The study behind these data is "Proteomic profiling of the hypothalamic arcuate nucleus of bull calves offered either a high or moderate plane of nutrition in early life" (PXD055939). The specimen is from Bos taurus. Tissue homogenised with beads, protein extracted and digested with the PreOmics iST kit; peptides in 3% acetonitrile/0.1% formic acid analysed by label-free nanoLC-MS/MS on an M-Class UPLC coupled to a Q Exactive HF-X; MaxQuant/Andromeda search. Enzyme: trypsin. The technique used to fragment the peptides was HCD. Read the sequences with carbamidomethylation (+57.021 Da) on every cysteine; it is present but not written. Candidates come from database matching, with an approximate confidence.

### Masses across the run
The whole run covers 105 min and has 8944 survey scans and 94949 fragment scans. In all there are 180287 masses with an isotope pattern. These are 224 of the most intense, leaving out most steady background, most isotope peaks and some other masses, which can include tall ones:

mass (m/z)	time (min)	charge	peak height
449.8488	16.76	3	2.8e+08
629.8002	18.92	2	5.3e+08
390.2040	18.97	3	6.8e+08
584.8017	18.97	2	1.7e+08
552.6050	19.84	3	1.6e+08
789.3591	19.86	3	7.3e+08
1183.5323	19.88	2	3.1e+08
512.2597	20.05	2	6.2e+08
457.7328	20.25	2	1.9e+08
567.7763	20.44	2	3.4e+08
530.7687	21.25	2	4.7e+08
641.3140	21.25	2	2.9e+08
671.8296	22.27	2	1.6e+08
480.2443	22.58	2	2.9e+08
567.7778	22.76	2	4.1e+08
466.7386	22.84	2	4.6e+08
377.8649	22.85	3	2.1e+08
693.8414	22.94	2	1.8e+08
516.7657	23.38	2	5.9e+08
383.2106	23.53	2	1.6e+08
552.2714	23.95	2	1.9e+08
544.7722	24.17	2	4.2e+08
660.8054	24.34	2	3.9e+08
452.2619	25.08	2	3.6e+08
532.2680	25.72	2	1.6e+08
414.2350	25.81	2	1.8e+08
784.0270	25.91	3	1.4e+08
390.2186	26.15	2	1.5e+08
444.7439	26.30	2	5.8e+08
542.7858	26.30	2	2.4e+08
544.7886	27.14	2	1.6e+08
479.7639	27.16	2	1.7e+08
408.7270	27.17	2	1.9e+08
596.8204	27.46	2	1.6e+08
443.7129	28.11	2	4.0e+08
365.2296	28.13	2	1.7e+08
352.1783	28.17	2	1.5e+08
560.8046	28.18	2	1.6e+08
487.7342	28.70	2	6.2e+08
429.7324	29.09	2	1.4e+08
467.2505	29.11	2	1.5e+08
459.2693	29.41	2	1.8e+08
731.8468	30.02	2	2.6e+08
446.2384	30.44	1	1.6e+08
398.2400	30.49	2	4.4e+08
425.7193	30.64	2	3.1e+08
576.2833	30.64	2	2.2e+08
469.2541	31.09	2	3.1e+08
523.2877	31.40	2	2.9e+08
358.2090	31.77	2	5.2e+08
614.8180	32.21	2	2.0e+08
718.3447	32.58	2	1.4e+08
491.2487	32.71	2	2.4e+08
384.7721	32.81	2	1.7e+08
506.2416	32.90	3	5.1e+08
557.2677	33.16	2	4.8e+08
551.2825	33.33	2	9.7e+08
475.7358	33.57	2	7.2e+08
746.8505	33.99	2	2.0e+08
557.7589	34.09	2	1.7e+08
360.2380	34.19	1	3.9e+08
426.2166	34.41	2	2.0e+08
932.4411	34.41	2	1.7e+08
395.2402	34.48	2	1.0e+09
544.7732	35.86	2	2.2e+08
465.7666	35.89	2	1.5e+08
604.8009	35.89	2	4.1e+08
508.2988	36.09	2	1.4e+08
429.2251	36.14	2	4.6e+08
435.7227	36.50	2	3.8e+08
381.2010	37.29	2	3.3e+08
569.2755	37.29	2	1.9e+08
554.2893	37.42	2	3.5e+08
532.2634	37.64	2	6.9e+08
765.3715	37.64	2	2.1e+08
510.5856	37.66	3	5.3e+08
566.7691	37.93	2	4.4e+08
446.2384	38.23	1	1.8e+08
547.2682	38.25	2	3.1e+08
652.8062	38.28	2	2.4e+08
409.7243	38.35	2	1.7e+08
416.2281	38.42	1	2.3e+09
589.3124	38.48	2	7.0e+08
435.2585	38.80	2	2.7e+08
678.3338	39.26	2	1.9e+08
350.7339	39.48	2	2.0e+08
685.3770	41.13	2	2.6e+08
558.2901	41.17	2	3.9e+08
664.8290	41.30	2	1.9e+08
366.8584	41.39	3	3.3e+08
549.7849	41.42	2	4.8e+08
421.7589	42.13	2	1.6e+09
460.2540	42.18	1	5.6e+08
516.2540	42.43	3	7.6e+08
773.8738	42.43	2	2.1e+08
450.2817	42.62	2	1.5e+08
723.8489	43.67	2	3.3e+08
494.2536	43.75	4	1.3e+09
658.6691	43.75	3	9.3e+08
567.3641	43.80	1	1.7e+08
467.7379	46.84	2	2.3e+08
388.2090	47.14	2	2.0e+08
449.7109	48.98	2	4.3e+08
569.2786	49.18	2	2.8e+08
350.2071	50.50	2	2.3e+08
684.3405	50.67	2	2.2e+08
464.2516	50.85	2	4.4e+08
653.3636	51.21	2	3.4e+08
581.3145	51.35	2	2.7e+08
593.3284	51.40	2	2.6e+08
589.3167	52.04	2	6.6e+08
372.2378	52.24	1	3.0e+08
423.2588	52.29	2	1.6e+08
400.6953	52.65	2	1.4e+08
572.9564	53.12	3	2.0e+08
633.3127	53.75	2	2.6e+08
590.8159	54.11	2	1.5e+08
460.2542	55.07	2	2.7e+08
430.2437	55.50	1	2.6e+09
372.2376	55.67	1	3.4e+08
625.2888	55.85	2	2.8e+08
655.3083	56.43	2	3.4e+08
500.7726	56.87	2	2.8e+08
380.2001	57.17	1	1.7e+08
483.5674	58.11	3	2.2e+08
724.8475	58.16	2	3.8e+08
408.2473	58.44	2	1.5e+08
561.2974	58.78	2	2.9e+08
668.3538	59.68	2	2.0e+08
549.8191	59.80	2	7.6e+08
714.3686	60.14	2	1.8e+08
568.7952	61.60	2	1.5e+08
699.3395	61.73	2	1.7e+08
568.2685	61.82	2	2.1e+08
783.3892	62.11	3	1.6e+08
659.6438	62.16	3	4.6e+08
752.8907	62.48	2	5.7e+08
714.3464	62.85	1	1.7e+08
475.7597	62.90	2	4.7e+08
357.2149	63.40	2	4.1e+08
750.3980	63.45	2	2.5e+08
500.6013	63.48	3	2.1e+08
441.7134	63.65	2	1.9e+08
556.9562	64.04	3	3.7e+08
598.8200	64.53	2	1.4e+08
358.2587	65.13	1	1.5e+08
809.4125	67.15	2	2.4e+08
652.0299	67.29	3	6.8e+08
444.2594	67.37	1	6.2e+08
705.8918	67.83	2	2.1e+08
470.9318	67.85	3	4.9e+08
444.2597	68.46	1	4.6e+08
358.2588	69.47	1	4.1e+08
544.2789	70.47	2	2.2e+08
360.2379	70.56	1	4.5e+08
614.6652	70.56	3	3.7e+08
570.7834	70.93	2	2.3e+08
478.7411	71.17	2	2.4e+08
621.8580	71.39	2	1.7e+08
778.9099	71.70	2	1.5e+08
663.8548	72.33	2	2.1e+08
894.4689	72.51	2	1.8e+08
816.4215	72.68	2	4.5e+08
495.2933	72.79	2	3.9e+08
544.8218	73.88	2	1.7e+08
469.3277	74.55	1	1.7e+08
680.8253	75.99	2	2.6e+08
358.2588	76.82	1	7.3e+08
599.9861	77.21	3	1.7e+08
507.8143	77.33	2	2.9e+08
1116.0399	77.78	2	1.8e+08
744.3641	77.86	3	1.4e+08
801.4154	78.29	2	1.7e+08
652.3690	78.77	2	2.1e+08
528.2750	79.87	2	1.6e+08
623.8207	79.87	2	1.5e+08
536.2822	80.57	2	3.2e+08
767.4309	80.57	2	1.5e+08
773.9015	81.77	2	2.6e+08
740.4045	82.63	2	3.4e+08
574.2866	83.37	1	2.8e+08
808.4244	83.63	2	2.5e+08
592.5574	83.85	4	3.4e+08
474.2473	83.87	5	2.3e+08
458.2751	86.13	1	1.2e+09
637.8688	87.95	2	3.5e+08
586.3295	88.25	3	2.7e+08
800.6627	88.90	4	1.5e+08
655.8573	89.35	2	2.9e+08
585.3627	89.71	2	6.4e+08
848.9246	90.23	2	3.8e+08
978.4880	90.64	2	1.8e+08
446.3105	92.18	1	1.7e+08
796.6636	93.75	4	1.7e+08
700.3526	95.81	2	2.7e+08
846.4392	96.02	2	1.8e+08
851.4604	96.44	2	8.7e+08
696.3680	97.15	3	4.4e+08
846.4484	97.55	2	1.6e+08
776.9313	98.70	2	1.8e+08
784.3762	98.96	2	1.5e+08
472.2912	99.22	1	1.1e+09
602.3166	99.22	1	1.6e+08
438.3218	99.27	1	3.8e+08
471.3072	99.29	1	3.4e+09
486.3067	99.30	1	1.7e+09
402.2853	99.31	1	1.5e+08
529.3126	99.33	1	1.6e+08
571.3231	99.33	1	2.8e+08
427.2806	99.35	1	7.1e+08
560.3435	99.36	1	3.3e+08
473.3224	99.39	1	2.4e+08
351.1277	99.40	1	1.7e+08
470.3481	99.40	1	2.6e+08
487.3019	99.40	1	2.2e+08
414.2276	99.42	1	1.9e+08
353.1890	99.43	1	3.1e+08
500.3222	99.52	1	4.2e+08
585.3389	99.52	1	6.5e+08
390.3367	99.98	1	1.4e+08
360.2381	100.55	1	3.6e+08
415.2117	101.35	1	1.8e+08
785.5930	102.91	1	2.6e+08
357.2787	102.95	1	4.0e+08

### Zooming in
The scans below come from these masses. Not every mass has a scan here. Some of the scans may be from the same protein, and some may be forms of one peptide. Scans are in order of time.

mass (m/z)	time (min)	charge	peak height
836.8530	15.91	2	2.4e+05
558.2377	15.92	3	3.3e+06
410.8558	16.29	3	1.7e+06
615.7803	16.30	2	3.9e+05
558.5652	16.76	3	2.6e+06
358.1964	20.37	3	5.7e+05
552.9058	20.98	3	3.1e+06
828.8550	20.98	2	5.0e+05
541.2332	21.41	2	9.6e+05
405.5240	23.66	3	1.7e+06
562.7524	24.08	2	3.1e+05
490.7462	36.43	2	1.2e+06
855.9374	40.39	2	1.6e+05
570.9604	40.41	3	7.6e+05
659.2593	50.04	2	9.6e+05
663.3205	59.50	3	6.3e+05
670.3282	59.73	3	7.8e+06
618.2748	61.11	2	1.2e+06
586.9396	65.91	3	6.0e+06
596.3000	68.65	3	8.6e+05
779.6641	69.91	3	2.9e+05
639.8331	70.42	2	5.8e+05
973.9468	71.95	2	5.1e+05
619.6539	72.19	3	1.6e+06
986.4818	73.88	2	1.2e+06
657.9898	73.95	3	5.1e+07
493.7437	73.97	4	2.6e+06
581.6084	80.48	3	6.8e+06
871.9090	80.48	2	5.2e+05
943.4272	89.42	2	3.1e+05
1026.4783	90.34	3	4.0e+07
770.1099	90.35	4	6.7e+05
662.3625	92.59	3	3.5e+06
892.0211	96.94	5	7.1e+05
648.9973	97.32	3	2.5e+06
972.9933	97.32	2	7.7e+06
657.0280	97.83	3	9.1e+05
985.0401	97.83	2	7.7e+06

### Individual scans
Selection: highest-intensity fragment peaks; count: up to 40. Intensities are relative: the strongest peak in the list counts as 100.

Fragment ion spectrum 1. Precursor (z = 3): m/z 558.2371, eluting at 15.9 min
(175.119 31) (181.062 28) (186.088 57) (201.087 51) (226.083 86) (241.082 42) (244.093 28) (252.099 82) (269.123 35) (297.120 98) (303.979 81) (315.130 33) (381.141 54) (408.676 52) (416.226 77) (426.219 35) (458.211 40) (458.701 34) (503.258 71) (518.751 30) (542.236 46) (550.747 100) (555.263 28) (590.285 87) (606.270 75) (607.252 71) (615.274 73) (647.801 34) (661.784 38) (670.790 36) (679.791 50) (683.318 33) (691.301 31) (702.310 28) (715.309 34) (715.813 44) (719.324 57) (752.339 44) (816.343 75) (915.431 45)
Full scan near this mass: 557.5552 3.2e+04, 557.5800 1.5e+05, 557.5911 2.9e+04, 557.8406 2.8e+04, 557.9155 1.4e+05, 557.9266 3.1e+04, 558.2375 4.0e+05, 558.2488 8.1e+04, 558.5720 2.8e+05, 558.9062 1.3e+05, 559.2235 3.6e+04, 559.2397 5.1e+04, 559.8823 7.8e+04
Hits:
#1 ENAEEGQVNM(+15.99)ENHR [0.99]
Source protein: CD99 molecule (CD99, A0A3Q1NN33)
Labelled peaks: y(9)^2 = 550.747, b(3)-H2O = 297.120, b(2)-H2O = 226.083, y(6) = 816.343, y(10)-H2O^2 = 606.270, y(10)^2 = 615.274, int. NA = 186.088, y(6)^2 = 408.676, int. AE = 201.087, y(11)^2 = 679.791, y(9)-NH3^2 = 542.236, y(12)^2 iso1 = 715.813, y(6)-CH4SO = 752.339, y(7)^2 = 458.211, y(11)-H2O^2 = 670.790, y(3) = 426.219, y(12)^2 = 715.309, b(3) = 315.130, y(1) = 175.119, y(9)-CH4SO^2 = 518.751, b(2) = 244.093, y(4) = 555.263

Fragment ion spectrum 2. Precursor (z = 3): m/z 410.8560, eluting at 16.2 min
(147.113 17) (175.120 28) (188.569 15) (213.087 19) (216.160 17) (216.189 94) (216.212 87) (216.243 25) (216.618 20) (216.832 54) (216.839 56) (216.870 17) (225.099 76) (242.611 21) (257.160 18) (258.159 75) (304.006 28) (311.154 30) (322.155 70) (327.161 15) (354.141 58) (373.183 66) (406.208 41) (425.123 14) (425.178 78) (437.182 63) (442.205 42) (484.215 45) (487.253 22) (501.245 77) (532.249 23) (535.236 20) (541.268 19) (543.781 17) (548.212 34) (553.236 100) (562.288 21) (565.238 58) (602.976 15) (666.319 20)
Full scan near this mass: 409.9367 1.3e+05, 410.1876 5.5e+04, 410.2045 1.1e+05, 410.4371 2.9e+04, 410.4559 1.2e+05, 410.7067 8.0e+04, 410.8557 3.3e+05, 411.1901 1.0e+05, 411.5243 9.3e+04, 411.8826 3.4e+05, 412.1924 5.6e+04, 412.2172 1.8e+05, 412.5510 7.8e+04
Hits:
#1 SHEAQIQDM(+15.99)R [0.99]
Source protein: Myosin-10 (MYH10, Q27991)
Labelled peaks: b(5) = 553.236, b(4) = 425.178, y(4)-CH4SO = 501.245, b(2) = 225.099, y(2)-CH4SO = 258.159, y(2) = 322.155, y(3)-CH4SO = 373.183, y(3) = 437.182, b(3) = 354.141, y(4) = 565.238, y(4)-NH3 = 548.212, y(1) = 175.120, b(6) = 666.319

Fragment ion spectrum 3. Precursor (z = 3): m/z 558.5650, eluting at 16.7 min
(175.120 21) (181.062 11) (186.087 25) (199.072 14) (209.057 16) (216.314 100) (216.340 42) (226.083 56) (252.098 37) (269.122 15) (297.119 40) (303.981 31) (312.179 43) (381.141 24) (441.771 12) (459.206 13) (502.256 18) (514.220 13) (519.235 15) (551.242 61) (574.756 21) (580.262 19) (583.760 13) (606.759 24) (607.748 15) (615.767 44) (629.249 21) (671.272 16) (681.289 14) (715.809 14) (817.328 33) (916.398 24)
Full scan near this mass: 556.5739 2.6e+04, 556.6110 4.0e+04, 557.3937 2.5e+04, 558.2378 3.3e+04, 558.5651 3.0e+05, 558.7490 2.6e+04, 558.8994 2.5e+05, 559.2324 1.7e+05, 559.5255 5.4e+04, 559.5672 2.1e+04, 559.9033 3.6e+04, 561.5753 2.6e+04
Compared with scan 1, the neutral mass is about 0.98 Da heavier. Recurring here: scan 1's y(1). Moved by the same mass, divided by the ion's charge: scan 1's y(6) to 817.328, y(9)^2 to 551.242, y(10)^2 to 615.767, y(12)^2 to 715.809.
Hits:
#1 ENAEEGQVNM(+15.99)EN(+0.98)HR [0.75]
#2 ENAEEGQVN(+0.98)M(+15.99)ENHR [0.20]
Localization is not certain.
Source protein: CD99 molecule (CD99, A0A3Q1NN33)
Labelled peaks, taking the likeliest candidate: y(9)^2 = 551.242, b(2)-H2O = 226.083, y(10)^2 = 615.767, y(2) = 312.179, b(3)-H2O = 297.119, y(6) = 817.328, int. NA = 186.087, y(7) = 916.398, y(10)-H2O^2 = 606.759, y(1) = 175.120, y(12)^2 = 715.809, y(8)-NH3^2 = 514.220

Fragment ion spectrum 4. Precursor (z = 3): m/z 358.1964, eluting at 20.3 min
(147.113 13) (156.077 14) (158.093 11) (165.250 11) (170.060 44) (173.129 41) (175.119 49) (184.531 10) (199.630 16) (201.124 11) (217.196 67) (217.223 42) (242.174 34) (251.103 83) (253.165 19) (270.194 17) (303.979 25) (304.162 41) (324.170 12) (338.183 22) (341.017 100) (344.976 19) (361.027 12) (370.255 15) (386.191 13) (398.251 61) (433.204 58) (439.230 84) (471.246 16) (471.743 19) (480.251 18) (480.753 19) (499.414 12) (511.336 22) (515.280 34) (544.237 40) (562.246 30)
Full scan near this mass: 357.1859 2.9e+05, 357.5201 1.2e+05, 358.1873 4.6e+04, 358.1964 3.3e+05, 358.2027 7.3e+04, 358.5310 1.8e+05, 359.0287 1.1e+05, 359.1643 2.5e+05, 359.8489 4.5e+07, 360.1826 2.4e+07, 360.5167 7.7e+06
Hits:
#1 IRQLEEER [0.99]
Source protein: Myosin-10 (MYH10, Q27991)
Labelled peaks: b(3) = 398.251, y(3) = 433.204, y(1) = 175.119, y(2) = 304.162, y(4)-H2O = 544.237, y(4) = 562.246, b(4) = 511.336, y(7)^2 iso1 = 480.753, y(7)-NH3^2 = 471.743, b(2)-NH3 = 253.165, y(7)^2 = 480.251, b(2) = 270.194, y(7)-H2O^2 = 471.246, b(3)^2 = 199.630, a(3) = 370.255, y(1)-NH3 = 158.093

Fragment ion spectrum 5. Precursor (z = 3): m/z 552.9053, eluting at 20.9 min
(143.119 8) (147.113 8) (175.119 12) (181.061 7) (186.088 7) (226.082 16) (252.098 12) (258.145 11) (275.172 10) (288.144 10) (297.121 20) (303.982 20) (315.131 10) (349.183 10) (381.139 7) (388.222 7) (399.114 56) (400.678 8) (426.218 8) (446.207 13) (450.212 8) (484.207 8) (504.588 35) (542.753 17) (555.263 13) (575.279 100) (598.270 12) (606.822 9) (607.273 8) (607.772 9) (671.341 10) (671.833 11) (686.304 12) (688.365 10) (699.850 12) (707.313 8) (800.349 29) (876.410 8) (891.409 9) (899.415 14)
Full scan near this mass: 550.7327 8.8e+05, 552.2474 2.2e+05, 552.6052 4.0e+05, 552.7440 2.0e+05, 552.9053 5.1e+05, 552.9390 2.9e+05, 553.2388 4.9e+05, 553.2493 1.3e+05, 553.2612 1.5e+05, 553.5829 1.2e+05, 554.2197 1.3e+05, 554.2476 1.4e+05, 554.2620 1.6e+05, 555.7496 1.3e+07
Against scan 1, this peptide measures about 16.00 Da lighter. Shared peaks include scan 1's b(3), y(1), y(3) and y(4). Moved by the same mass, divided by the ion's charge: that scan's y(6) to 800.349, y(6)^2 to 400.678, y(7)^2 to 450.212, y(9)^2 to 542.753, y(10)^2 to 607.273.
Hits:
#1 ENAEEGQVNMENHR [0.99]
Source protein: CD99 molecule (CD99, A0A3Q1NN33)
Labelled peaks: y(6) = 800.349, b(3)-H2O = 297.121, y(9)^2 = 542.753, b(2)-H2O = 226.082, y(7) = 899.415, y(4) = 555.263, y(10)-H2O^2 = 598.270, y(5) = 686.304, y(1) = 175.119, b(3) = 315.131, y(10)^2 iso1 = 607.772, y(6)^2 = 400.678, y(12)^2 = 707.313, y(10)^2 = 607.273, y(3) = 426.218, y(7)^2 = 450.212

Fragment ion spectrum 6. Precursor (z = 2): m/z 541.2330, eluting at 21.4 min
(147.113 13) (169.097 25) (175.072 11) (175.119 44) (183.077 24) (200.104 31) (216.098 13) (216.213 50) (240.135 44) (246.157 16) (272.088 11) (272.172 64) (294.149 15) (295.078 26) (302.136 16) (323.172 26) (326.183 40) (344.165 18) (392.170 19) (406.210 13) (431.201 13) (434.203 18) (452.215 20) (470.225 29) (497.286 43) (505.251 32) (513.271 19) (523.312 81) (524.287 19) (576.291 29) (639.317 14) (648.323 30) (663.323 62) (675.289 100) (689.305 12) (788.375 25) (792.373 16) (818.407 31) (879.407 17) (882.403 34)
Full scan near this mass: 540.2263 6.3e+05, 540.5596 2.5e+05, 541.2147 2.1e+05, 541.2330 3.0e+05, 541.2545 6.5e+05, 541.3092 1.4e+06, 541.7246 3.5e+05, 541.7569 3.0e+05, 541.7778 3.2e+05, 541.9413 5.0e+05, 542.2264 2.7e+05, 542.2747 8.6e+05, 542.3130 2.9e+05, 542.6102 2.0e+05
Hits:
#1 DSSESALCGR [0.99]
Source protein: Bone marrow stromal antigen 2 (LOC112441507, F1N713)
Labelled peaks: y(6) = 663.323, y(1) = 175.119, y(4) = 505.251, y(5) = 576.291, y(3) = 392.170, y(8) = 879.407, y(7) = 792.373, y(8)-H2O^2 = 431.201, b(3)-H2O = 272.088, a(2) = 175.072

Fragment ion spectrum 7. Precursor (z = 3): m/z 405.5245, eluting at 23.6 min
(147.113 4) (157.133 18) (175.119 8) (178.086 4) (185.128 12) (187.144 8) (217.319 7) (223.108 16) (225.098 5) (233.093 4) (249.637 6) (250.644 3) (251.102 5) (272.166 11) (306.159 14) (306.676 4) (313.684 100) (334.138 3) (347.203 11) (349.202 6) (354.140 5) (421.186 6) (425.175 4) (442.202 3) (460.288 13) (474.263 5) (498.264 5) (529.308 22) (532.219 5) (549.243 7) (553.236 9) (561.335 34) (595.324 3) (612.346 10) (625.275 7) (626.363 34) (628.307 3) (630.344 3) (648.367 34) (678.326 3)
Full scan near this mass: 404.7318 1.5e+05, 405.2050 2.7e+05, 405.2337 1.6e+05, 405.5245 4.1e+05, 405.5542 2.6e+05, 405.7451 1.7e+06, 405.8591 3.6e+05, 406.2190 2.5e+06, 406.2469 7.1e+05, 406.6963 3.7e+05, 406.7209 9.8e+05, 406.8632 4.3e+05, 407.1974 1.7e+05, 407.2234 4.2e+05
Relative to scan 2, the neutral mass is about 15.99 Da lighter. The peaks in common include scan 2's b(2), b(3), b(4), b(5) and y(1). Shifted by that mass: that scan's y(2) to 306.159, y(3) to 421.186, y(4) to 549.243.
Hits:
#1 SHEAQIQDMR [0.90]
Source protein: Myosin-10 (MYH10, Q27991)
Labelled peaks: y(2) = 306.159, b(5) = 553.236, y(1) = 175.119, y(4) = 549.243, y(3) = 421.186, b(3) = 354.140, b(2) = 225.098, y(4)-NH3 = 532.219, b(4) = 425.175
Probably mixed in: YSTLTAR, charge 2, m/z 406.22; its peaks: b(2) = 251.102, y(3) = 347.203, y(4) = 460.288, y(5) = 561.335, y(6) = 648.367

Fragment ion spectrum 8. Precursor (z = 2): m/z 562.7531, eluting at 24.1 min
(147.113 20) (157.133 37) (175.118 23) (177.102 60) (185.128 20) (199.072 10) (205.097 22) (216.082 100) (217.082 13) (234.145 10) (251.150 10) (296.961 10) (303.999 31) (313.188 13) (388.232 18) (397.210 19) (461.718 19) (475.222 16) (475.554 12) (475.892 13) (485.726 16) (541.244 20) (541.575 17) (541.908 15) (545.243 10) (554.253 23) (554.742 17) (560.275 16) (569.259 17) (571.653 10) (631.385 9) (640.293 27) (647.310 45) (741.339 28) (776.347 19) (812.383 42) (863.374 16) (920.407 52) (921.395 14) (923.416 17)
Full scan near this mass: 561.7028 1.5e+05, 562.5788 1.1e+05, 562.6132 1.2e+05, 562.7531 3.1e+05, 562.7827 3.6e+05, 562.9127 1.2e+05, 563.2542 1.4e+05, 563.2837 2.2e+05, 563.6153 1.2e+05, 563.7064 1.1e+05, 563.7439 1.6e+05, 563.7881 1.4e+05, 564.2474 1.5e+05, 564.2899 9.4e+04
Hits:
#1 GFGSESGDNVR [0.99]
Source protein: ATPase inhibitor, mitochondrial (ATP5IF1, P01096)
Labelled peaks: a(2) = 177.102, y(9) = 920.407, y(6) = 647.310, y(1) = 175.118, b(2) = 205.097, y(7) = 776.347, y(3) = 388.232, y(8) = 863.374, y(5) = 560.275

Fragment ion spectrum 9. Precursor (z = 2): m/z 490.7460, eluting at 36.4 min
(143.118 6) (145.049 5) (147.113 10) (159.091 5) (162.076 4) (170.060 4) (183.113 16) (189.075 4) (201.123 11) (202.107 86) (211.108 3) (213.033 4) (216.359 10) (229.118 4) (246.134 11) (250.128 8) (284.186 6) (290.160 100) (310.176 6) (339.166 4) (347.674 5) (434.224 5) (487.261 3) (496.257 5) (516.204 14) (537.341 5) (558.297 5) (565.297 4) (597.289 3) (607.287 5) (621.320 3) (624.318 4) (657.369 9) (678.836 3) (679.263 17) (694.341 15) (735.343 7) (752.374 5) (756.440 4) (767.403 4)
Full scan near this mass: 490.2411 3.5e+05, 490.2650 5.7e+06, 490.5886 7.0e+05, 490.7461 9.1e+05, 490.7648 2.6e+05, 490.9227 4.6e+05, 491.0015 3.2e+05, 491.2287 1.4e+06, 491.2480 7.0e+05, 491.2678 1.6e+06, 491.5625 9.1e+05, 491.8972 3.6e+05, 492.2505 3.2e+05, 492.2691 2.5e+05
Hits:
#1 EVQQWYK [0.99]
Source protein: Neuronal calcium sensor 1 (NCS1, Q2V8Y7)
Labelled peaks: a(2) = 201.123, y(1) = 147.113, y(5)-NH3 = 735.343, y(2) = 310.176, y(3) = 496.257, y(4)-NH3 = 607.287, imm. W = 159.091, y(5) = 752.374, b(2) = 229.118, y(4) = 624.318, b(3)-H2O = 339.166, b(2)-H2O = 211.108
Probably mixed in: LDYGQHVVAGTPGR, charge 3, m/z 490.59; its peaks: y(5) = 487.261, y(6) = 558.297, y(7) = 657.369, y(8) = 756.440

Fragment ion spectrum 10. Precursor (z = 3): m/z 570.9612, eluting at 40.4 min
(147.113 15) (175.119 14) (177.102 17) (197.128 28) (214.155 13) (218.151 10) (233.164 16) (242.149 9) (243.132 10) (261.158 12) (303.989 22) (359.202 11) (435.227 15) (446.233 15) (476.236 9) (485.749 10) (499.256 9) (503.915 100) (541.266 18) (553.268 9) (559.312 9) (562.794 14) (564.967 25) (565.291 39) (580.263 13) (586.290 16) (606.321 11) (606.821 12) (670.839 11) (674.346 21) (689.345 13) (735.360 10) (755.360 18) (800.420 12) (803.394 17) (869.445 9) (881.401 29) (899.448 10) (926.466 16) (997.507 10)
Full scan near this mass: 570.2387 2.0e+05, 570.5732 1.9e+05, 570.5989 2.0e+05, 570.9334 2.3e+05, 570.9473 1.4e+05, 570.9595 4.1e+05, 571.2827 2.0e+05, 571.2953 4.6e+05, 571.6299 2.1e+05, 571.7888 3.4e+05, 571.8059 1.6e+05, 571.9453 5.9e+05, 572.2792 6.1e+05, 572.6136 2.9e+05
Hits:
#1 QLEELQASHTDLQAK [0.99]
Source protein: Coiled-coil domain-containing protein 93 (CCDC93, A4IFE0)
Labelled peaks: p-NH3^3 = 565.291, y(10)-NH3^2 = 541.266, y(1) = 147.113, a(2) = 214.155, y(11)^2 iso1 = 606.821, y(12)^2 = 670.839, y(11)^2 = 606.321, y(2) = 218.151, y(13)^2 = 735.360, y(9)^2 = 485.749, b(8) = 899.448, b(2) = 242.149

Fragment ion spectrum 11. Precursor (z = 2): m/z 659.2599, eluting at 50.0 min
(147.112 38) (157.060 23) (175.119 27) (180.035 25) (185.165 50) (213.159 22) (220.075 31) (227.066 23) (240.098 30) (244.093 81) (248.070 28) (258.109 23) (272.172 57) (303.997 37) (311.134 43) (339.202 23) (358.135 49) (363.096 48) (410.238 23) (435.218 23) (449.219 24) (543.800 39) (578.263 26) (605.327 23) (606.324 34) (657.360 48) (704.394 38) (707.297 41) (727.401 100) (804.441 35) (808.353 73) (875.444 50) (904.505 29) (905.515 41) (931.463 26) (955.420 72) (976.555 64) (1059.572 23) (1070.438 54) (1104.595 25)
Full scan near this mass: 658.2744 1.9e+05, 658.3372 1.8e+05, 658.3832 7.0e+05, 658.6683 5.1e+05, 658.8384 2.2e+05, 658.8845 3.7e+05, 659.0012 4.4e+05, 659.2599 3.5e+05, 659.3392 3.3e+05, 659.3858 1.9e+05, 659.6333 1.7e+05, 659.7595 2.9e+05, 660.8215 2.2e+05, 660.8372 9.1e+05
Hits: no reliable match

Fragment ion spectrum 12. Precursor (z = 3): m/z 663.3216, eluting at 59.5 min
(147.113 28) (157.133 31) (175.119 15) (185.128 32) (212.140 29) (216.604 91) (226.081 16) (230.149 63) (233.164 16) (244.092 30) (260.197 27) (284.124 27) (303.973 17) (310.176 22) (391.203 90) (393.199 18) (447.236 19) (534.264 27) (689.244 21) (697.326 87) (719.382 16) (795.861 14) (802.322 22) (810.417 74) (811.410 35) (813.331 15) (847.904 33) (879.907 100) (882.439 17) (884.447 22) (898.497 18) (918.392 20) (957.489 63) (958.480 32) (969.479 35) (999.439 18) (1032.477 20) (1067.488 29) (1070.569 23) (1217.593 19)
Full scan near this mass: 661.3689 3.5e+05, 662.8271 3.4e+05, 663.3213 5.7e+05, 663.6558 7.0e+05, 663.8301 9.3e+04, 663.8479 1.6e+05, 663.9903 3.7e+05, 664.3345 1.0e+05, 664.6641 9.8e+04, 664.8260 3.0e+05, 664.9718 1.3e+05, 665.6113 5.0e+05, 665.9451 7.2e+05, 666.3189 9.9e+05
Hits:
#1 TKPADEEM(+15.99)LFIYSHYK [0.99]
Source protein: Acyl-CoA-binding protein (DBI, P07107)
Labelled peaks: y(14)^2 = 879.907, y(5) = 697.326, y(6) = 810.417, y(7) = 957.489, b(2) = 230.149, y(14)-CH4SO^2 = 847.904, b(2)-H2O = 212.140, y(1) = 147.113, y(4) = 534.264, int. PAD = 284.124, y(8) = 1070.569, y(2) = 310.176, int. PADEEM(+15.99) = 689.244, b(8) = 918.392, y(3) = 447.236, y(9) = 1217.593, y(12)^2 = 795.861

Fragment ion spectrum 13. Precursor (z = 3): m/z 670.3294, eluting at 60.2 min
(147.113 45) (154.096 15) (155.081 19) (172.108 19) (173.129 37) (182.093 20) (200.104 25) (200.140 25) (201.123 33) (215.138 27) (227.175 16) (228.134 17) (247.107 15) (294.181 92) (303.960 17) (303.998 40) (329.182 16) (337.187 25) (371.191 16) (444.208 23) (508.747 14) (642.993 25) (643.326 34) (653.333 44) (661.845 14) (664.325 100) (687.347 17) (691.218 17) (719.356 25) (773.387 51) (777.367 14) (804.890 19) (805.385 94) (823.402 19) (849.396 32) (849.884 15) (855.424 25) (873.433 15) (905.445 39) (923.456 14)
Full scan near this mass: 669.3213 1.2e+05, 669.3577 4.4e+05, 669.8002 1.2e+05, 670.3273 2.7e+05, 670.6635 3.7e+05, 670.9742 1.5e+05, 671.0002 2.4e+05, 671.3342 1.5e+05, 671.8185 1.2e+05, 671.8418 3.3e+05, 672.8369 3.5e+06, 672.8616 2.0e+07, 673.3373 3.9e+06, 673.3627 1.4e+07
Hits:
#1 QATVGDIN(+0.98)TERP(+15.99)GMLDFK [0.50]
#2 QATVGDIN(+0.98)TERPGM(+15.99)LDFK [0.15]
Localization is not certain.
Source protein: Acyl-CoA-binding protein (DBI, P07107), if the peptide is right
Labelled peaks, taking the likeliest candidate: p-H2O^3 = 664.325, y(14)^2 = 805.385, y(2) = 294.181, y(1) = 147.113, y(5) = 653.333, y(16)^2 = 905.445, int. TV-CO = 173.129, int. TV = 201.123, b(16)-H2O^2 = 849.396, b(2) = 200.104, y(12)^2 = 719.356, b(2)-H2O = 182.093, y(7) = 823.402, a(2) = 172.108, int. ATVG = 329.182, b(16)-NH3^2 = 849.884

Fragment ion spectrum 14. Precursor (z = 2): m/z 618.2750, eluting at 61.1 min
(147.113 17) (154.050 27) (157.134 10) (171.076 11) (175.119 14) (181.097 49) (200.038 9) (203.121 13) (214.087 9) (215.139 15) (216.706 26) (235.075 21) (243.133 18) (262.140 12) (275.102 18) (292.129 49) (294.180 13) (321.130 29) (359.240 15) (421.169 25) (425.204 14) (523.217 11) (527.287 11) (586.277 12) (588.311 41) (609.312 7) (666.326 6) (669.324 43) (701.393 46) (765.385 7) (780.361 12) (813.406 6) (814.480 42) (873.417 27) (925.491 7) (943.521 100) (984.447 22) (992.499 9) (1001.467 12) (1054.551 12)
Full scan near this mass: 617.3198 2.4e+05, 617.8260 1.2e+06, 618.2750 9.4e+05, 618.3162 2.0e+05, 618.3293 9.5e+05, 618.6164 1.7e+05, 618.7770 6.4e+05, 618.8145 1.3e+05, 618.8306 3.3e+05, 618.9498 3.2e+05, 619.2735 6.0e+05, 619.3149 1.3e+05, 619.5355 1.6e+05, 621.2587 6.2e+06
Hits:
#1 SM(+15.99)QGFPFYDK [0.99]
Source protein: U1 small nuclear ribonucleoprotein A (SNRPA, Q2KIR1)
Labelled peaks: y(5) = 669.324, y(7) = 873.417, y(8)-NH3 = 984.447, b(2) = 235.075, y(1) = 147.113, y(3) = 425.204, y(8) = 1001.467, y(2) = 262.140, p-CH4SO^2 = 586.277, b(2)-CH4SO = 171.076

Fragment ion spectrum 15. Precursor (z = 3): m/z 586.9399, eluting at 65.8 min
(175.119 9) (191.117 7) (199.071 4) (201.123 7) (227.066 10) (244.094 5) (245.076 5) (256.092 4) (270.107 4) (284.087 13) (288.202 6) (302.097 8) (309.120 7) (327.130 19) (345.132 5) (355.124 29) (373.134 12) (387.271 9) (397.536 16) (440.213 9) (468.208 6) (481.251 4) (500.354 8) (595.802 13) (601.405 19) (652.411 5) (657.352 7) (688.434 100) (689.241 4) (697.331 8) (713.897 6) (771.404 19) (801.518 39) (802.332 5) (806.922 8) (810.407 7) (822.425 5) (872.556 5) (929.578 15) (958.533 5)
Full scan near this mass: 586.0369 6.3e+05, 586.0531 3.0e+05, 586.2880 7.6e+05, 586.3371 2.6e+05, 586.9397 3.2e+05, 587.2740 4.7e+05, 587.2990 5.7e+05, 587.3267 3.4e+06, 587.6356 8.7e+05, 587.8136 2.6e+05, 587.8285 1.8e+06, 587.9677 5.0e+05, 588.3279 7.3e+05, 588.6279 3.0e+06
Against scan 12, the neutral mass is about 229.15 Da lighter. Shared peaks include that scan's y(5) and y(6). Shifted by that mass: that scan's b(8) to 689.241 (b(6) here).
Hits:
#1 PADEEM(+15.99)LFIYSHYK [0.60]
#2 P(+15.99)ADEEMLFIYSHYK [0.05]
Localization is not certain.
Source protein: Acyl-CoA-binding protein (DBI, P07107), if the peptide is right
Labelled peaks, taking the likeliest candidate: y(5) = 697.331, y(6) = 810.407, b(7) = 802.332, b(6) = 689.241

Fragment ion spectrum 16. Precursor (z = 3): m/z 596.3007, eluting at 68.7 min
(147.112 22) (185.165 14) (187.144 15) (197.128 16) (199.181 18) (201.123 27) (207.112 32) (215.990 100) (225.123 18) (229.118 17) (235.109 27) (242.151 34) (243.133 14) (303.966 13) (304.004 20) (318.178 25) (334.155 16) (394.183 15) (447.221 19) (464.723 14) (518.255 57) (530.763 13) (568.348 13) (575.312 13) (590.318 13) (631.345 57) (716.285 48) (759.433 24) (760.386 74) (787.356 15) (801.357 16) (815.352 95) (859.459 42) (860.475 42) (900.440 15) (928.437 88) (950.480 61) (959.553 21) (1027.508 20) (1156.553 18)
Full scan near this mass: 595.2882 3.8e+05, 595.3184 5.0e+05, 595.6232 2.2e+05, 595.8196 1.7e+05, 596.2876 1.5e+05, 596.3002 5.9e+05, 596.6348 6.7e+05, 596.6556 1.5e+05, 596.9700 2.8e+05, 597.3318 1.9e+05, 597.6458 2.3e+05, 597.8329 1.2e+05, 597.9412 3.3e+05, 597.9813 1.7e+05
Hits:
#1 EERGDEVLVELAENGK [0.99]
Source protein: Myosin-10 (MYH10, Q27991)
Labelled peaks: b(7) = 815.352, b(8) = 928.437, y(7) = 760.386, y(5) = 518.255, y(6) = 631.345, b(6) = 716.285, y(8) = 859.459, int. EV-CO = 201.123, y(3) = 318.178, y(1) = 147.112, b(9) = 1027.508, y(4) = 447.221, b(10) = 1156.553, int. EL-H2O = 225.123, int. EV = 229.118, a(7) = 787.356, a(8) = 900.440, int. EL = 243.133, b(8)^2 = 464.723

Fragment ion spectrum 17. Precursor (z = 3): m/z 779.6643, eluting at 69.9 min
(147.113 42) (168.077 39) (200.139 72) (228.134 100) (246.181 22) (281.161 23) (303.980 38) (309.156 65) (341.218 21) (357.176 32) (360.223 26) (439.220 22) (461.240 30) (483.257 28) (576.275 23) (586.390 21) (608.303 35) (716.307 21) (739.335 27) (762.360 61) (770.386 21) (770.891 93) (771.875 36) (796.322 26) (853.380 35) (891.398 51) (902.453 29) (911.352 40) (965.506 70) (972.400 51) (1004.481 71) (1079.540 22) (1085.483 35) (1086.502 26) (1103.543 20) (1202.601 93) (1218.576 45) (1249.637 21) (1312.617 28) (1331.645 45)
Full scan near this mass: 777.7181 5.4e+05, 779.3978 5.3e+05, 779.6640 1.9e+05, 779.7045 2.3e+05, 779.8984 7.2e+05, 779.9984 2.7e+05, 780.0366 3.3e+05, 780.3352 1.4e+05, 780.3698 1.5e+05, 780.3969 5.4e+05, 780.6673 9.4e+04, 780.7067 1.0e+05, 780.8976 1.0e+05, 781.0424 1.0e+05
Hits:
#1 HDDEWIDPTDM(+15.99)LNYDAASGR [0.80]
#2 HDDEWIDP(+15.99)TDMLNYDAASGR [0.05]
Localization is not certain.
Source protein: Chloride channel CLIC-like protein 1 (CLCC1, Q1LZF8)
Labelled peaks, taking the likeliest candidate: b(7) = 911.352, y(8) = 853.380, y(5) = 461.240, y(7) = 739.335, b(6) = 796.322, y(6) = 576.275

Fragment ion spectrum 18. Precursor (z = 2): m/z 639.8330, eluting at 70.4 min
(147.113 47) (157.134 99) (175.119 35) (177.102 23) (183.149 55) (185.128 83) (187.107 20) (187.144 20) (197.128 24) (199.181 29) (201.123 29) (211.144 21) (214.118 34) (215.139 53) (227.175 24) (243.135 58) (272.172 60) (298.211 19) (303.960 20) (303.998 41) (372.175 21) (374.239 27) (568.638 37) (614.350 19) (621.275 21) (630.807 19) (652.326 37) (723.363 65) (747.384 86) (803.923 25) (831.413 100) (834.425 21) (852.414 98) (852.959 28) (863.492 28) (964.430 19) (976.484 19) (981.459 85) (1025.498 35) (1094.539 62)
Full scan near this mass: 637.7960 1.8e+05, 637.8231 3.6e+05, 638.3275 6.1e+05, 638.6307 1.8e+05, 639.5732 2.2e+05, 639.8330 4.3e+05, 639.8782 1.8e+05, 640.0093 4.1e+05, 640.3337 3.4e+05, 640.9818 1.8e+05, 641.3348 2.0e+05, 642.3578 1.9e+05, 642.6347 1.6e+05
Hits:
#1 ALLEEAYDNLK [0.99]
Source protein: TATA element modulatory factor 1 (TMF1, F1MUW6)
Labelled peaks: a(2) = 157.134, y(7) = 852.414, y(8) = 981.459, b(2) = 185.128, y(6) = 723.363, y(9) = 1094.539, y(1) = 147.113, y(5) = 652.326, y(3) = 374.239, int. LEE = 372.175, y(8)-NH3 = 964.430, b(3) = 298.211

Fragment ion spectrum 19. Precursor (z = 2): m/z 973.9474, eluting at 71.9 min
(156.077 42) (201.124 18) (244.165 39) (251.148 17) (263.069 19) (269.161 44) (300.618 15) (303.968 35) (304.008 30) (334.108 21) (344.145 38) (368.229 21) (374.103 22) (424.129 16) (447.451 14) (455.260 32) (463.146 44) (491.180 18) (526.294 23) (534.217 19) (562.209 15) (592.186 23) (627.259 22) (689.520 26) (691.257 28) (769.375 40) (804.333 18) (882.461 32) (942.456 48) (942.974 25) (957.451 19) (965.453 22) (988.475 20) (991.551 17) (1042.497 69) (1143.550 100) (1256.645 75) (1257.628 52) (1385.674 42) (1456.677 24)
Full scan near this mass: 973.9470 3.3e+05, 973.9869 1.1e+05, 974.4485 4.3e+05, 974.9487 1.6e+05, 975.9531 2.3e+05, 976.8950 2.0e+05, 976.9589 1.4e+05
Hits:
#1 VEDM(+15.99)AELTCLNEASVLH [0.99]
Source protein: Myosin-10 (MYH10, Q27991)
Labelled peaks: y(10) = 1143.550, y(11) = 1256.645, y(9) = 1042.497, int. EDM(+15.99)A = 463.146, y(2) = 269.161, y(12) = 1385.674, y(1) = 156.077, y(7) = 769.375, b(3) = 344.145, y(4) = 455.260, y(8) = 882.461, b(6) = 691.257, y(5) = 526.294, b(6)-CH4SO = 627.259, int. DM(+15.99)A = 334.108, y(3) = 368.229, int. DM(+15.99) = 263.069, b(4) = 491.180, a(2) = 201.124, b(7) = 804.333, y(2)-H2O = 251.148, b(5) = 562.209

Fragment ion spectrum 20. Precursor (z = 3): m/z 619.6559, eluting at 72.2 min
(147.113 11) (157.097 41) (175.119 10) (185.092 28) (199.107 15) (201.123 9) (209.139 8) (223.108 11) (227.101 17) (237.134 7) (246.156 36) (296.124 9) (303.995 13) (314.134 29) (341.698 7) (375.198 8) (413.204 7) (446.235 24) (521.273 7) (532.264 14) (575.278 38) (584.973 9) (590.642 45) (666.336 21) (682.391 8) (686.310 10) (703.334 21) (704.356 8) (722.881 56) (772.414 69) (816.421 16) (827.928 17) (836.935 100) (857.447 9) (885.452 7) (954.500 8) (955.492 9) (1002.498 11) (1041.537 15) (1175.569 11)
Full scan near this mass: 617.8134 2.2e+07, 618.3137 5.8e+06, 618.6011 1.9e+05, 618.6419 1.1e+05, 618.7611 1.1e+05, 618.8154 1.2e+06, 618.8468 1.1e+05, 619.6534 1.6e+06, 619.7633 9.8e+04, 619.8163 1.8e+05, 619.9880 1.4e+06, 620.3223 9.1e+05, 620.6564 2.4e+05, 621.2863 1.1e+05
Hits:
#1 SPEVLRPFDLQEAEAR [0.99]
Source protein: Chloride channel CLIC-like protein 1 (CLCC1, Q1LZF8)
Labelled peaks: y(14)^2 = 836.935, y(13)^2 = 772.414, y(12)^2 = 722.881, y(15)^3 = 590.642, a(2) = 157.097, y(5) = 575.278, y(2) = 246.156, b(3) = 314.134, b(2) = 185.092, y(4) = 446.235, y(11)^2 = 666.336, y(6) = 703.334, y(14)-H2O^2 = 827.928, int. PE = 227.101, y(7) = 816.421, b(9) = 1041.537, int. PE-CO = 199.107, y(10) = 1175.569, y(1) = 175.119, y(6)-NH3 = 686.310, b(3)-H2O = 296.124, y(3) = 375.198, b(6) = 682.391, b(4) = 413.204, b(6)^2 = 341.698, b(9)^2 = 521.273

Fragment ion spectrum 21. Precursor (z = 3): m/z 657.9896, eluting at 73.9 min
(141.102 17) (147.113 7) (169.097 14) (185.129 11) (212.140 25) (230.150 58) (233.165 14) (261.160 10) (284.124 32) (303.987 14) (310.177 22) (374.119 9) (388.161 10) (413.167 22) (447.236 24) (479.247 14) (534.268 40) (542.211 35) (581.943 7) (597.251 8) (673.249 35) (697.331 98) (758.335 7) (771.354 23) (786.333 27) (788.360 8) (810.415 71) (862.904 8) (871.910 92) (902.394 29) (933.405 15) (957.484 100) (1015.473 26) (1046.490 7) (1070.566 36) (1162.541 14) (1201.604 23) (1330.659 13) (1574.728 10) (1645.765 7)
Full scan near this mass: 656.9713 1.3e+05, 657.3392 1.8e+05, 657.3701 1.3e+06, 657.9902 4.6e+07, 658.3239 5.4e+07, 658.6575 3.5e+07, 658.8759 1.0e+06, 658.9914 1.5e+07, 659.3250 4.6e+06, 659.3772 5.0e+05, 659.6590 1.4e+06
Against scan 12, the neutral mass is about 16.00 Da lighter. Shared peaks include that scan's y(1), y(2), y(3), y(4), y(5), y(6), y(7) and y(8). Shifted by that mass, divided by the ion's charge: scan 12's b(8) to 902.394, y(9) to 1201.604, y(14)^2 to 871.910.
Hits:
#1 TKPADEEMLFIYSHYK [0.99]
Source protein: Acyl-CoA-binding protein (DBI, P07107)
Labelled peaks: y(7) = 957.484, y(5) = 697.331, y(14)^2 = 871.910, y(6) = 810.415, b(2) = 230.150, y(4) = 534.268, y(8) = 1070.566, int. PADEEM = 673.249, int. PADEE = 542.211, int. PAD = 284.124, b(8) = 902.394, b(9) = 1015.473, b(2)-H2O = 212.140, y(3) = 447.236, b(7) = 771.354, y(9) = 1201.604, y(2) = 310.177, int. PADE = 413.167, int. PA-CO = 141.102, int. LF-CO = 233.165, y(7)^2 = 479.247, b(10) = 1162.541, int. PA = 169.097, y(10) = 1330.659, int. LF = 261.160, int. YSH = 388.161, y(12) = 1574.728, int. DEE = 374.119, y(14)-H2O^2 = 862.904, y(13) = 1645.765, y(1) = 147.113

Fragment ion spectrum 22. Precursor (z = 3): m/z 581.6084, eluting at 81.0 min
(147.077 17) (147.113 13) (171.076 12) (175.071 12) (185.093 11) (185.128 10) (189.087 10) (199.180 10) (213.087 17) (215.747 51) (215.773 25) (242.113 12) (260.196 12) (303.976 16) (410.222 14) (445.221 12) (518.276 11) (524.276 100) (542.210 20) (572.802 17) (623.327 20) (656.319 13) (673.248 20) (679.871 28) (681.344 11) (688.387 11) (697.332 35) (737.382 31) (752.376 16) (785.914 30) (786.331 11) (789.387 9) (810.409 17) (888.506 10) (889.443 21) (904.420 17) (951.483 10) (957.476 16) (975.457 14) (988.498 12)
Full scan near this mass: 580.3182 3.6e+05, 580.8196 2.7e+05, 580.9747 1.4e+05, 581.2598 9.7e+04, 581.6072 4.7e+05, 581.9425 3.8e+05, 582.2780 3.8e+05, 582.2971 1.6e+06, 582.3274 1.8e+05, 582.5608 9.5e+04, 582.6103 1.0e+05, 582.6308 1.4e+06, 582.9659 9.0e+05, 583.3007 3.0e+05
Relative to scan 21, this peptide measures about 229.14 Da lighter. The peaks in common include that scan's y(1), y(5), y(6) and y(7). Shifted by that mass: that scan's b(7) to 542.210 (b(5) here), b(8) to 673.248 (b(6) here), b(9) to 786.331 (b(7) here).
Hits:
#1 PADEEMLFIYSHYK [0.90]
Source protein: Acyl-CoA-binding protein (DBI, P07107)
Labelled peaks: y(5) = 697.332, b(6) = 673.248, b(5) = 542.210, y(6) = 810.409, y(2)-NH3^2 = 147.077, y(7) = 957.476, y(1) = 147.113, b(7) = 786.331

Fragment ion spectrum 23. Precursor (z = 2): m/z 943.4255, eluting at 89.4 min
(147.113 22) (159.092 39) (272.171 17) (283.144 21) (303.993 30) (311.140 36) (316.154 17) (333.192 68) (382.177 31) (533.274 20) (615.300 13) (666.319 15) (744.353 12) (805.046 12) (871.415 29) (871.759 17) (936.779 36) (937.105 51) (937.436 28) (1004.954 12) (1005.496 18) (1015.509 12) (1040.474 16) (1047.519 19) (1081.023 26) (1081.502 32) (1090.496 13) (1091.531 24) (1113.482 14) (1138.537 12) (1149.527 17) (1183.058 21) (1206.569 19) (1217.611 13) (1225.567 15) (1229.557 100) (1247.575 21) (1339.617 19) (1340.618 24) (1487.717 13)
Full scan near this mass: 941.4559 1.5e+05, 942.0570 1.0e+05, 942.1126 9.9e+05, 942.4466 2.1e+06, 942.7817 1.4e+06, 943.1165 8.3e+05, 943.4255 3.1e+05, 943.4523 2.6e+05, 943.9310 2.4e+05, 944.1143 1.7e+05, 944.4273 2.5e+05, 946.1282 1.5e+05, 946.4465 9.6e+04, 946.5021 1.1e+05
Hits:
#1 YFAFQPDDVYYCGIK [0.90]
Source protein: Integral membrane protein 2 (ITM2B, F1N026)
Labelled peaks: y(10) = 1229.557, b(2) = 311.140, b(3) = 382.177, y(11)-H2O iso1 = 1340.618, y(1) = 147.113, a(2) = 283.144, y(11)-H2O = 1339.617

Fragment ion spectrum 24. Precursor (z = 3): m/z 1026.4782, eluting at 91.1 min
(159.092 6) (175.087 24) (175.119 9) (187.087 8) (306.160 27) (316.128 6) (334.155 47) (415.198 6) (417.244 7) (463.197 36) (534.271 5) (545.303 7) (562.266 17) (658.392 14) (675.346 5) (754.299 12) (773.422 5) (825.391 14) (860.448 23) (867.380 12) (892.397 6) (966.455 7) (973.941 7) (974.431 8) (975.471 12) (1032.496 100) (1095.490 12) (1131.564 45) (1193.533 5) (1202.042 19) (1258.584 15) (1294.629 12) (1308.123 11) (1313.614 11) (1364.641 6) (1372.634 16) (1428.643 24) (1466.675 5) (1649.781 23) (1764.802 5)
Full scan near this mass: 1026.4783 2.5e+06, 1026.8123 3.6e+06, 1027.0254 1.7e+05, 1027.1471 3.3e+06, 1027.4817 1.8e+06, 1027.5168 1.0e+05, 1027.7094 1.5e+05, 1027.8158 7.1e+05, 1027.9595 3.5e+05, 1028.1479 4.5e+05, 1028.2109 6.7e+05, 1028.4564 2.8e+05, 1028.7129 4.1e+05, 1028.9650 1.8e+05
Hits:
#1 FWEVISDEHGIDPSGNYVGDSDLQLER [0.99]
Source protein: Tubulin beta-3 chain (TUBB3, Q2T9S0)
Labelled peaks: y(9) = 1032.496, b(2) = 334.155, y(10) = 1131.564, b(3) = 463.197, a(2) = 306.160, b(12) = 1428.643, y(7) = 860.448, y(15) = 1649.781, y(22)^2 = 1202.042, b(4) = 562.266, y(25)^2 = 1372.634, y(23)^2 = 1258.584, y(5) = 658.392, y(15)^2 = 825.391, y(8) = 975.471, y(11) = 1294.629, y(24)^2 = 1308.123, b(11) = 1313.614, y(1) = 175.119, b(17)^2 = 973.941, y(3) = 417.244, y(4) = 545.303, int. WE = 316.128, int. WEV = 415.198, imm. W = 159.092, b(16)^2 = 892.397, y(6) = 773.422, a(4) = 534.271, y(16) = 1764.802, b(5) = 675.346, y(22)-NH3^2 = 1193.533

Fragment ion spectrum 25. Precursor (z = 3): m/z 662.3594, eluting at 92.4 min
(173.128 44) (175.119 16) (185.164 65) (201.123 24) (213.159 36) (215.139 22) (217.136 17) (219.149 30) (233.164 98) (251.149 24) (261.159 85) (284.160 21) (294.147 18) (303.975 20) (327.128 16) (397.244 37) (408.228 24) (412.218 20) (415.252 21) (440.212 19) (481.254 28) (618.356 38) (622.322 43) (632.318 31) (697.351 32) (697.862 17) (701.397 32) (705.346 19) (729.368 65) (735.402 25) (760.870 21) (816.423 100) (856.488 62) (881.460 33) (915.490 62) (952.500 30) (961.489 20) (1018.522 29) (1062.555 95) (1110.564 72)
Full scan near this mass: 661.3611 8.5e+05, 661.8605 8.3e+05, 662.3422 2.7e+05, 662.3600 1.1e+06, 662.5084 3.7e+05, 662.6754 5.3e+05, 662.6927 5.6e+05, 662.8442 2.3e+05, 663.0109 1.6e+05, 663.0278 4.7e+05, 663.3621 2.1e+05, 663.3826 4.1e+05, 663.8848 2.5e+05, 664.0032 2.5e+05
Hits:
#1 TVTLIPGDGIGPEISAAVM(+15.99)K [0.90]
Source protein: Isocitrate dehydrogenase [NAD] subunit alpha, mitochondrial (IDH3A, P41563)
Labelled peaks: y(15)^2 = 729.368, a(2) = 173.128, y(6) = 622.322, b(4)-H2O = 397.244, y(10) = 1018.522, y(9)^2 = 481.254, y(7) = 735.402, b(2) = 201.123, b(4) = 415.252, b(3)-H2O = 284.160, int. PGDGI = 440.212, y(2) = 294.147, int. PGDG = 327.128
Probably mixed in: FLFVDADQIVR, charge 2, m/z 661.86; its peaks: y(1) = 175.119, b(2) = 261.159, b(3) = 408.228, y(6) = 701.397, y(7) = 816.423, y(8) = 915.490, y(9) = 1062.555

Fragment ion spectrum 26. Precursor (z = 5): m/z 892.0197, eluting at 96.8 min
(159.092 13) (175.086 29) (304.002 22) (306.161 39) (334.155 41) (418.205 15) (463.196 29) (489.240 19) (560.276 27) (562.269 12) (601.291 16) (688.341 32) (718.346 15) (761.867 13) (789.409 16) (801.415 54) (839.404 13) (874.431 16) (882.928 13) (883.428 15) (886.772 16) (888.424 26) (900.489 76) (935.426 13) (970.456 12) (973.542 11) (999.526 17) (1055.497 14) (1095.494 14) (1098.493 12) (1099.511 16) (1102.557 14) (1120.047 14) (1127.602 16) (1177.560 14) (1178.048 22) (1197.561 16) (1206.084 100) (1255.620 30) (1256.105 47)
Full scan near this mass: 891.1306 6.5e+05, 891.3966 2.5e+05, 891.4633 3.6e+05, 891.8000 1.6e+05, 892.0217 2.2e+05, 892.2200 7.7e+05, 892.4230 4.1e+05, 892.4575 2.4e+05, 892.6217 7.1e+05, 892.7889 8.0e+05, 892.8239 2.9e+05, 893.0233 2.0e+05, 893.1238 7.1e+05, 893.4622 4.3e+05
Compared with scan 24, the neutral mass is about 1378.65 Da heavier. Shared peaks include scan 24's b(2), b(3) and b(4).
Hits:
#1 FWEVISDEHGIDPSGNYVGDSDLQLERISVYYNEASSHK [0.90]
Source protein: Tubulin beta-3 chain (TUBB3, Q2T9S0)
Labelled peaks: y(21)^2 = 1206.084, b(2) = 334.155, a(2) = 306.161, y(22)^2 = 1255.620, b(3) = 463.196, p-H2O^5 = 888.424, y(10) = 1197.561, y(20)^2 = 1177.560, y(19)^2 = 1120.047, imm. W = 159.092, y(8) = 935.426, y(9) = 1098.493, b(4) = 562.269

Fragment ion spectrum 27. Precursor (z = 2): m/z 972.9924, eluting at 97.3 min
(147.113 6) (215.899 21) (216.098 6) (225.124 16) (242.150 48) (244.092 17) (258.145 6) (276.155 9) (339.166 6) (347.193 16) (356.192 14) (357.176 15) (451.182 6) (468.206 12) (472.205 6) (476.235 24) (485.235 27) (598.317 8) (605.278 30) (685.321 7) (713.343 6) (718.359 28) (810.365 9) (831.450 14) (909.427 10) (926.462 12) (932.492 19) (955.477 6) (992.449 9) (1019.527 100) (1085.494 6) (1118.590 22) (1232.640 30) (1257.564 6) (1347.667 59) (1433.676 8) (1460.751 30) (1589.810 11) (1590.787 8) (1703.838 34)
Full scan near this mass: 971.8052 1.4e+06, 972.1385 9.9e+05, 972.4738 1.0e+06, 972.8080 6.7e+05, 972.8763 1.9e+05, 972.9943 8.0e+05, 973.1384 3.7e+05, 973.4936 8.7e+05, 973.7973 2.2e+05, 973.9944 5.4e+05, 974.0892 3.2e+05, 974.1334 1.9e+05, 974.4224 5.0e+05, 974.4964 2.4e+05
Hits:
#1 LQNELDNVSTLLEEAEK [0.99]
Source protein: Myosin-10 (MYH10, Q27991)
Labelled peaks: y(9) = 1019.527, y(12) = 1347.667, b(2) = 242.150, y(15) = 1703.838, y(13) = 1460.751, y(5) = 605.278, y(11) = 1232.640, y(6) = 718.359, b(4) = 485.235, y(4) = 476.235, y(10) = 1118.590, y(8) = 932.492, int. NE = 244.092, b(2)-NH3 = 225.124, y(3) = 347.193, int. NEL = 357.176, y(7) = 831.450, b(3) = 356.192, b(8) = 926.462, b(4)-NH3 = 468.206, b(8)-NH3 = 909.427, y(2) = 276.155, b(7)-NH3 = 810.365, b(5) = 598.317, b(3)-NH3 = 339.166, y(1) = 147.113, int. NELD = 472.205, int. NE-CO = 216.098, y(2)-H2O = 258.145, b(6) = 713.343

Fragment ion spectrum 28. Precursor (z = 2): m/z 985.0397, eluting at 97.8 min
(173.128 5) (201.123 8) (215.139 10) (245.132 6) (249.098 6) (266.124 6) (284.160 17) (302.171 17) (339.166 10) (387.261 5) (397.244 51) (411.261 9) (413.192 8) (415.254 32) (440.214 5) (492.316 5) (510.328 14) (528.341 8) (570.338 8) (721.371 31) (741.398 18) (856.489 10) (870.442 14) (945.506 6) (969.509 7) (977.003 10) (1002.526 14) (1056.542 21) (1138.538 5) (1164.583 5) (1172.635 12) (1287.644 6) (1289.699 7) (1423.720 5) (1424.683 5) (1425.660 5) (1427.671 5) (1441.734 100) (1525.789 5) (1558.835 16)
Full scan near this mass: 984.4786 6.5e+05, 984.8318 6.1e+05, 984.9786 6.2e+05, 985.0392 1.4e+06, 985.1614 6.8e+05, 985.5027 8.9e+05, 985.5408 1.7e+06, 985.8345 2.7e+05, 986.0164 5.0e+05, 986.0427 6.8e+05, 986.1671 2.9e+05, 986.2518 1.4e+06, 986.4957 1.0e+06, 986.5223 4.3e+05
Against scan 25, this peptide measures about 15.99 Da lighter. Shared peaks include that scan's b(2) and b(4). Shifted by that mass, divided by the ion's charge: scan 25's y(10) to 1002.526, y(15)^2 to 721.371.
Hits:
#1 TVTLIPGDGIGPEISAAVMK [0.90]
Source protein: Isocitrate dehydrogenase [NAD] subunit alpha, mitochondrial (IDH3A, P41563)
Labelled peaks: y(15) = 1441.734, b(4)-H2O = 397.244, b(4) = 415.254, y(15)^2 = 721.371, b(3)-H2O = 284.160, b(3) = 302.171, y(10) = 1002.526, b(5)-H2O = 510.328, y(12) = 1172.635, int. TL = 215.139, b(2) = 201.123, b(5) = 528.341, y(9) = 945.506, a(4) = 387.261, int. PGDGI = 440.214, a(2) = 173.128, y(15)-H2O = 1423.720
Probably mixed in: LDLWNLNNDTEVPTASISVEGNPALNR, charge 3, m/z 984.83; its peaks: y(5) = 570.338, y(7) = 741.398, y(8) = 870.442, y(9) = 969.509, y(10) = 1056.542, b(12) = 1427.671, y(15) = 1525.789

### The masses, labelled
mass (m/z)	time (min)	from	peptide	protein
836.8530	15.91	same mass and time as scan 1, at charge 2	ENAEEGQVNM(+15.99)ENHR	CD99
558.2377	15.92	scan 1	ENAEEGQVNM(+15.99)ENHR	CD99
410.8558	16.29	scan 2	SHEAQIQDM(+15.99)R	MYH10
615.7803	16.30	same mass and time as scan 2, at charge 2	SHEAQIQDM(+15.99)R	MYH10
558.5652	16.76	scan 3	ENAEEGQVNM(+15.99)EN(+0.98)HR (site uncertain)	CD99
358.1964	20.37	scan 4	IRQLEEER	MYH10
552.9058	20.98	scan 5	ENAEEGQVNMENHR	CD99
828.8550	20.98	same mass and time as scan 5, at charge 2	ENAEEGQVNMENHR	CD99
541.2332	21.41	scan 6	DSSESALCGR	Bone marrow stromal antigen 2 (F1N713)
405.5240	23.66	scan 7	SHEAQIQDMR	MYH10
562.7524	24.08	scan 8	GFGSESGDNVR	ATP5IF1
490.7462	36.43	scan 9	EVQQWYK	NCS1
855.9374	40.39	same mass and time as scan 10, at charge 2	QLEELQASHTDLQAK	CCDC93
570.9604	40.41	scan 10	QLEELQASHTDLQAK	CCDC93
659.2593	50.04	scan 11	unassigned	-
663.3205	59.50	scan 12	TKPADEEM(+15.99)LFIYSHYK	DBI
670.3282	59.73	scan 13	QATVGDIN(+0.98)TERP(+15.99)GMLDFK (uncertain)	DBI, if the peptide is right
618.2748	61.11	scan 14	SM(+15.99)QGFPFYDK	SNRPA
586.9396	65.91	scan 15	PADEEM(+15.99)LFIYSHYK (uncertain)	DBI, if the peptide is right
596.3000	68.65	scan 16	EERGDEVLVELAENGK	MYH10
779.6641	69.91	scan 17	HDDEWIDPTDM(+15.99)LNYDAASGR (site uncertain)	CLCC1
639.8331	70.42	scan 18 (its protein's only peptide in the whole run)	ALLEEAYDNLK	TMF1 (rests on one peptide)
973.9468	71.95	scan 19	VEDM(+15.99)AELTCLNEASVLH	MYH10
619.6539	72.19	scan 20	SPEVLRPFDLQEAEAR	CLCC1
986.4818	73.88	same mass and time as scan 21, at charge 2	TKPADEEMLFIYSHYK	DBI
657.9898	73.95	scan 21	TKPADEEMLFIYSHYK	DBI
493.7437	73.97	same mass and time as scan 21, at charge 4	TKPADEEMLFIYSHYK	DBI
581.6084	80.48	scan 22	PADEEMLFIYSHYK	DBI
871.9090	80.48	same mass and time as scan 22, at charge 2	PADEEMLFIYSHYK	DBI
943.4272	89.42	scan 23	YFAFQPDDVYYCGIK	ITM2B
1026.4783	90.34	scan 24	FWEVISDEHGIDPSGNYVGDSDLQLER	TUBB3
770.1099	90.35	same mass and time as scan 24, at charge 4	FWEVISDEHGIDPSGNYVGDSDLQLER	TUBB3
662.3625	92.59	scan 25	TVTLIPGDGIGPEISAAVM(+15.99)K	IDH3A
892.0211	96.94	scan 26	FWEVISDEHGIDPSGNYVGDSDLQLERISVYYNEASSHK	TUBB3
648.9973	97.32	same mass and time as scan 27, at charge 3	LQNELDNVSTLLEEAEK	MYH10
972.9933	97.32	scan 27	LQNELDNVSTLLEEAEK	MYH10
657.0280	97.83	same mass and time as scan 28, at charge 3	TVTLIPGDGIGPEISAAVMK	IDH3A
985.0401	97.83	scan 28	TVTLIPGDGIGPEISAAVMK	IDH3A

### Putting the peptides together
- Scans 2, 4, 7, 16, 19 and 27: 5 peptides of Myosin-10 (MYH10, Q27991). These scans cover residues 52-67, 87-103, 1189-1198, 1285-1301 and 1338-1345 of its 1976 residues.
- Scans 12, 21 and 22: 2 peptides of Acyl-CoA-binding protein (DBI, P07107). These scans cover residues 18-33 of its 87 residues. Scans 13 and 15 may belong here too.
- Scans 17 and 20: 2 peptides of Chloride channel CLIC-like protein 1 (CLCC1, Q1LZF8). These scans cover residues 19-38 and 438-453 of its 542 residues.
- Scans 24 and 26: 2 peptides of Tubulin beta-3 chain (TUBB3, Q2T9S0). These scans cover residues 20-58 of its 450 residues.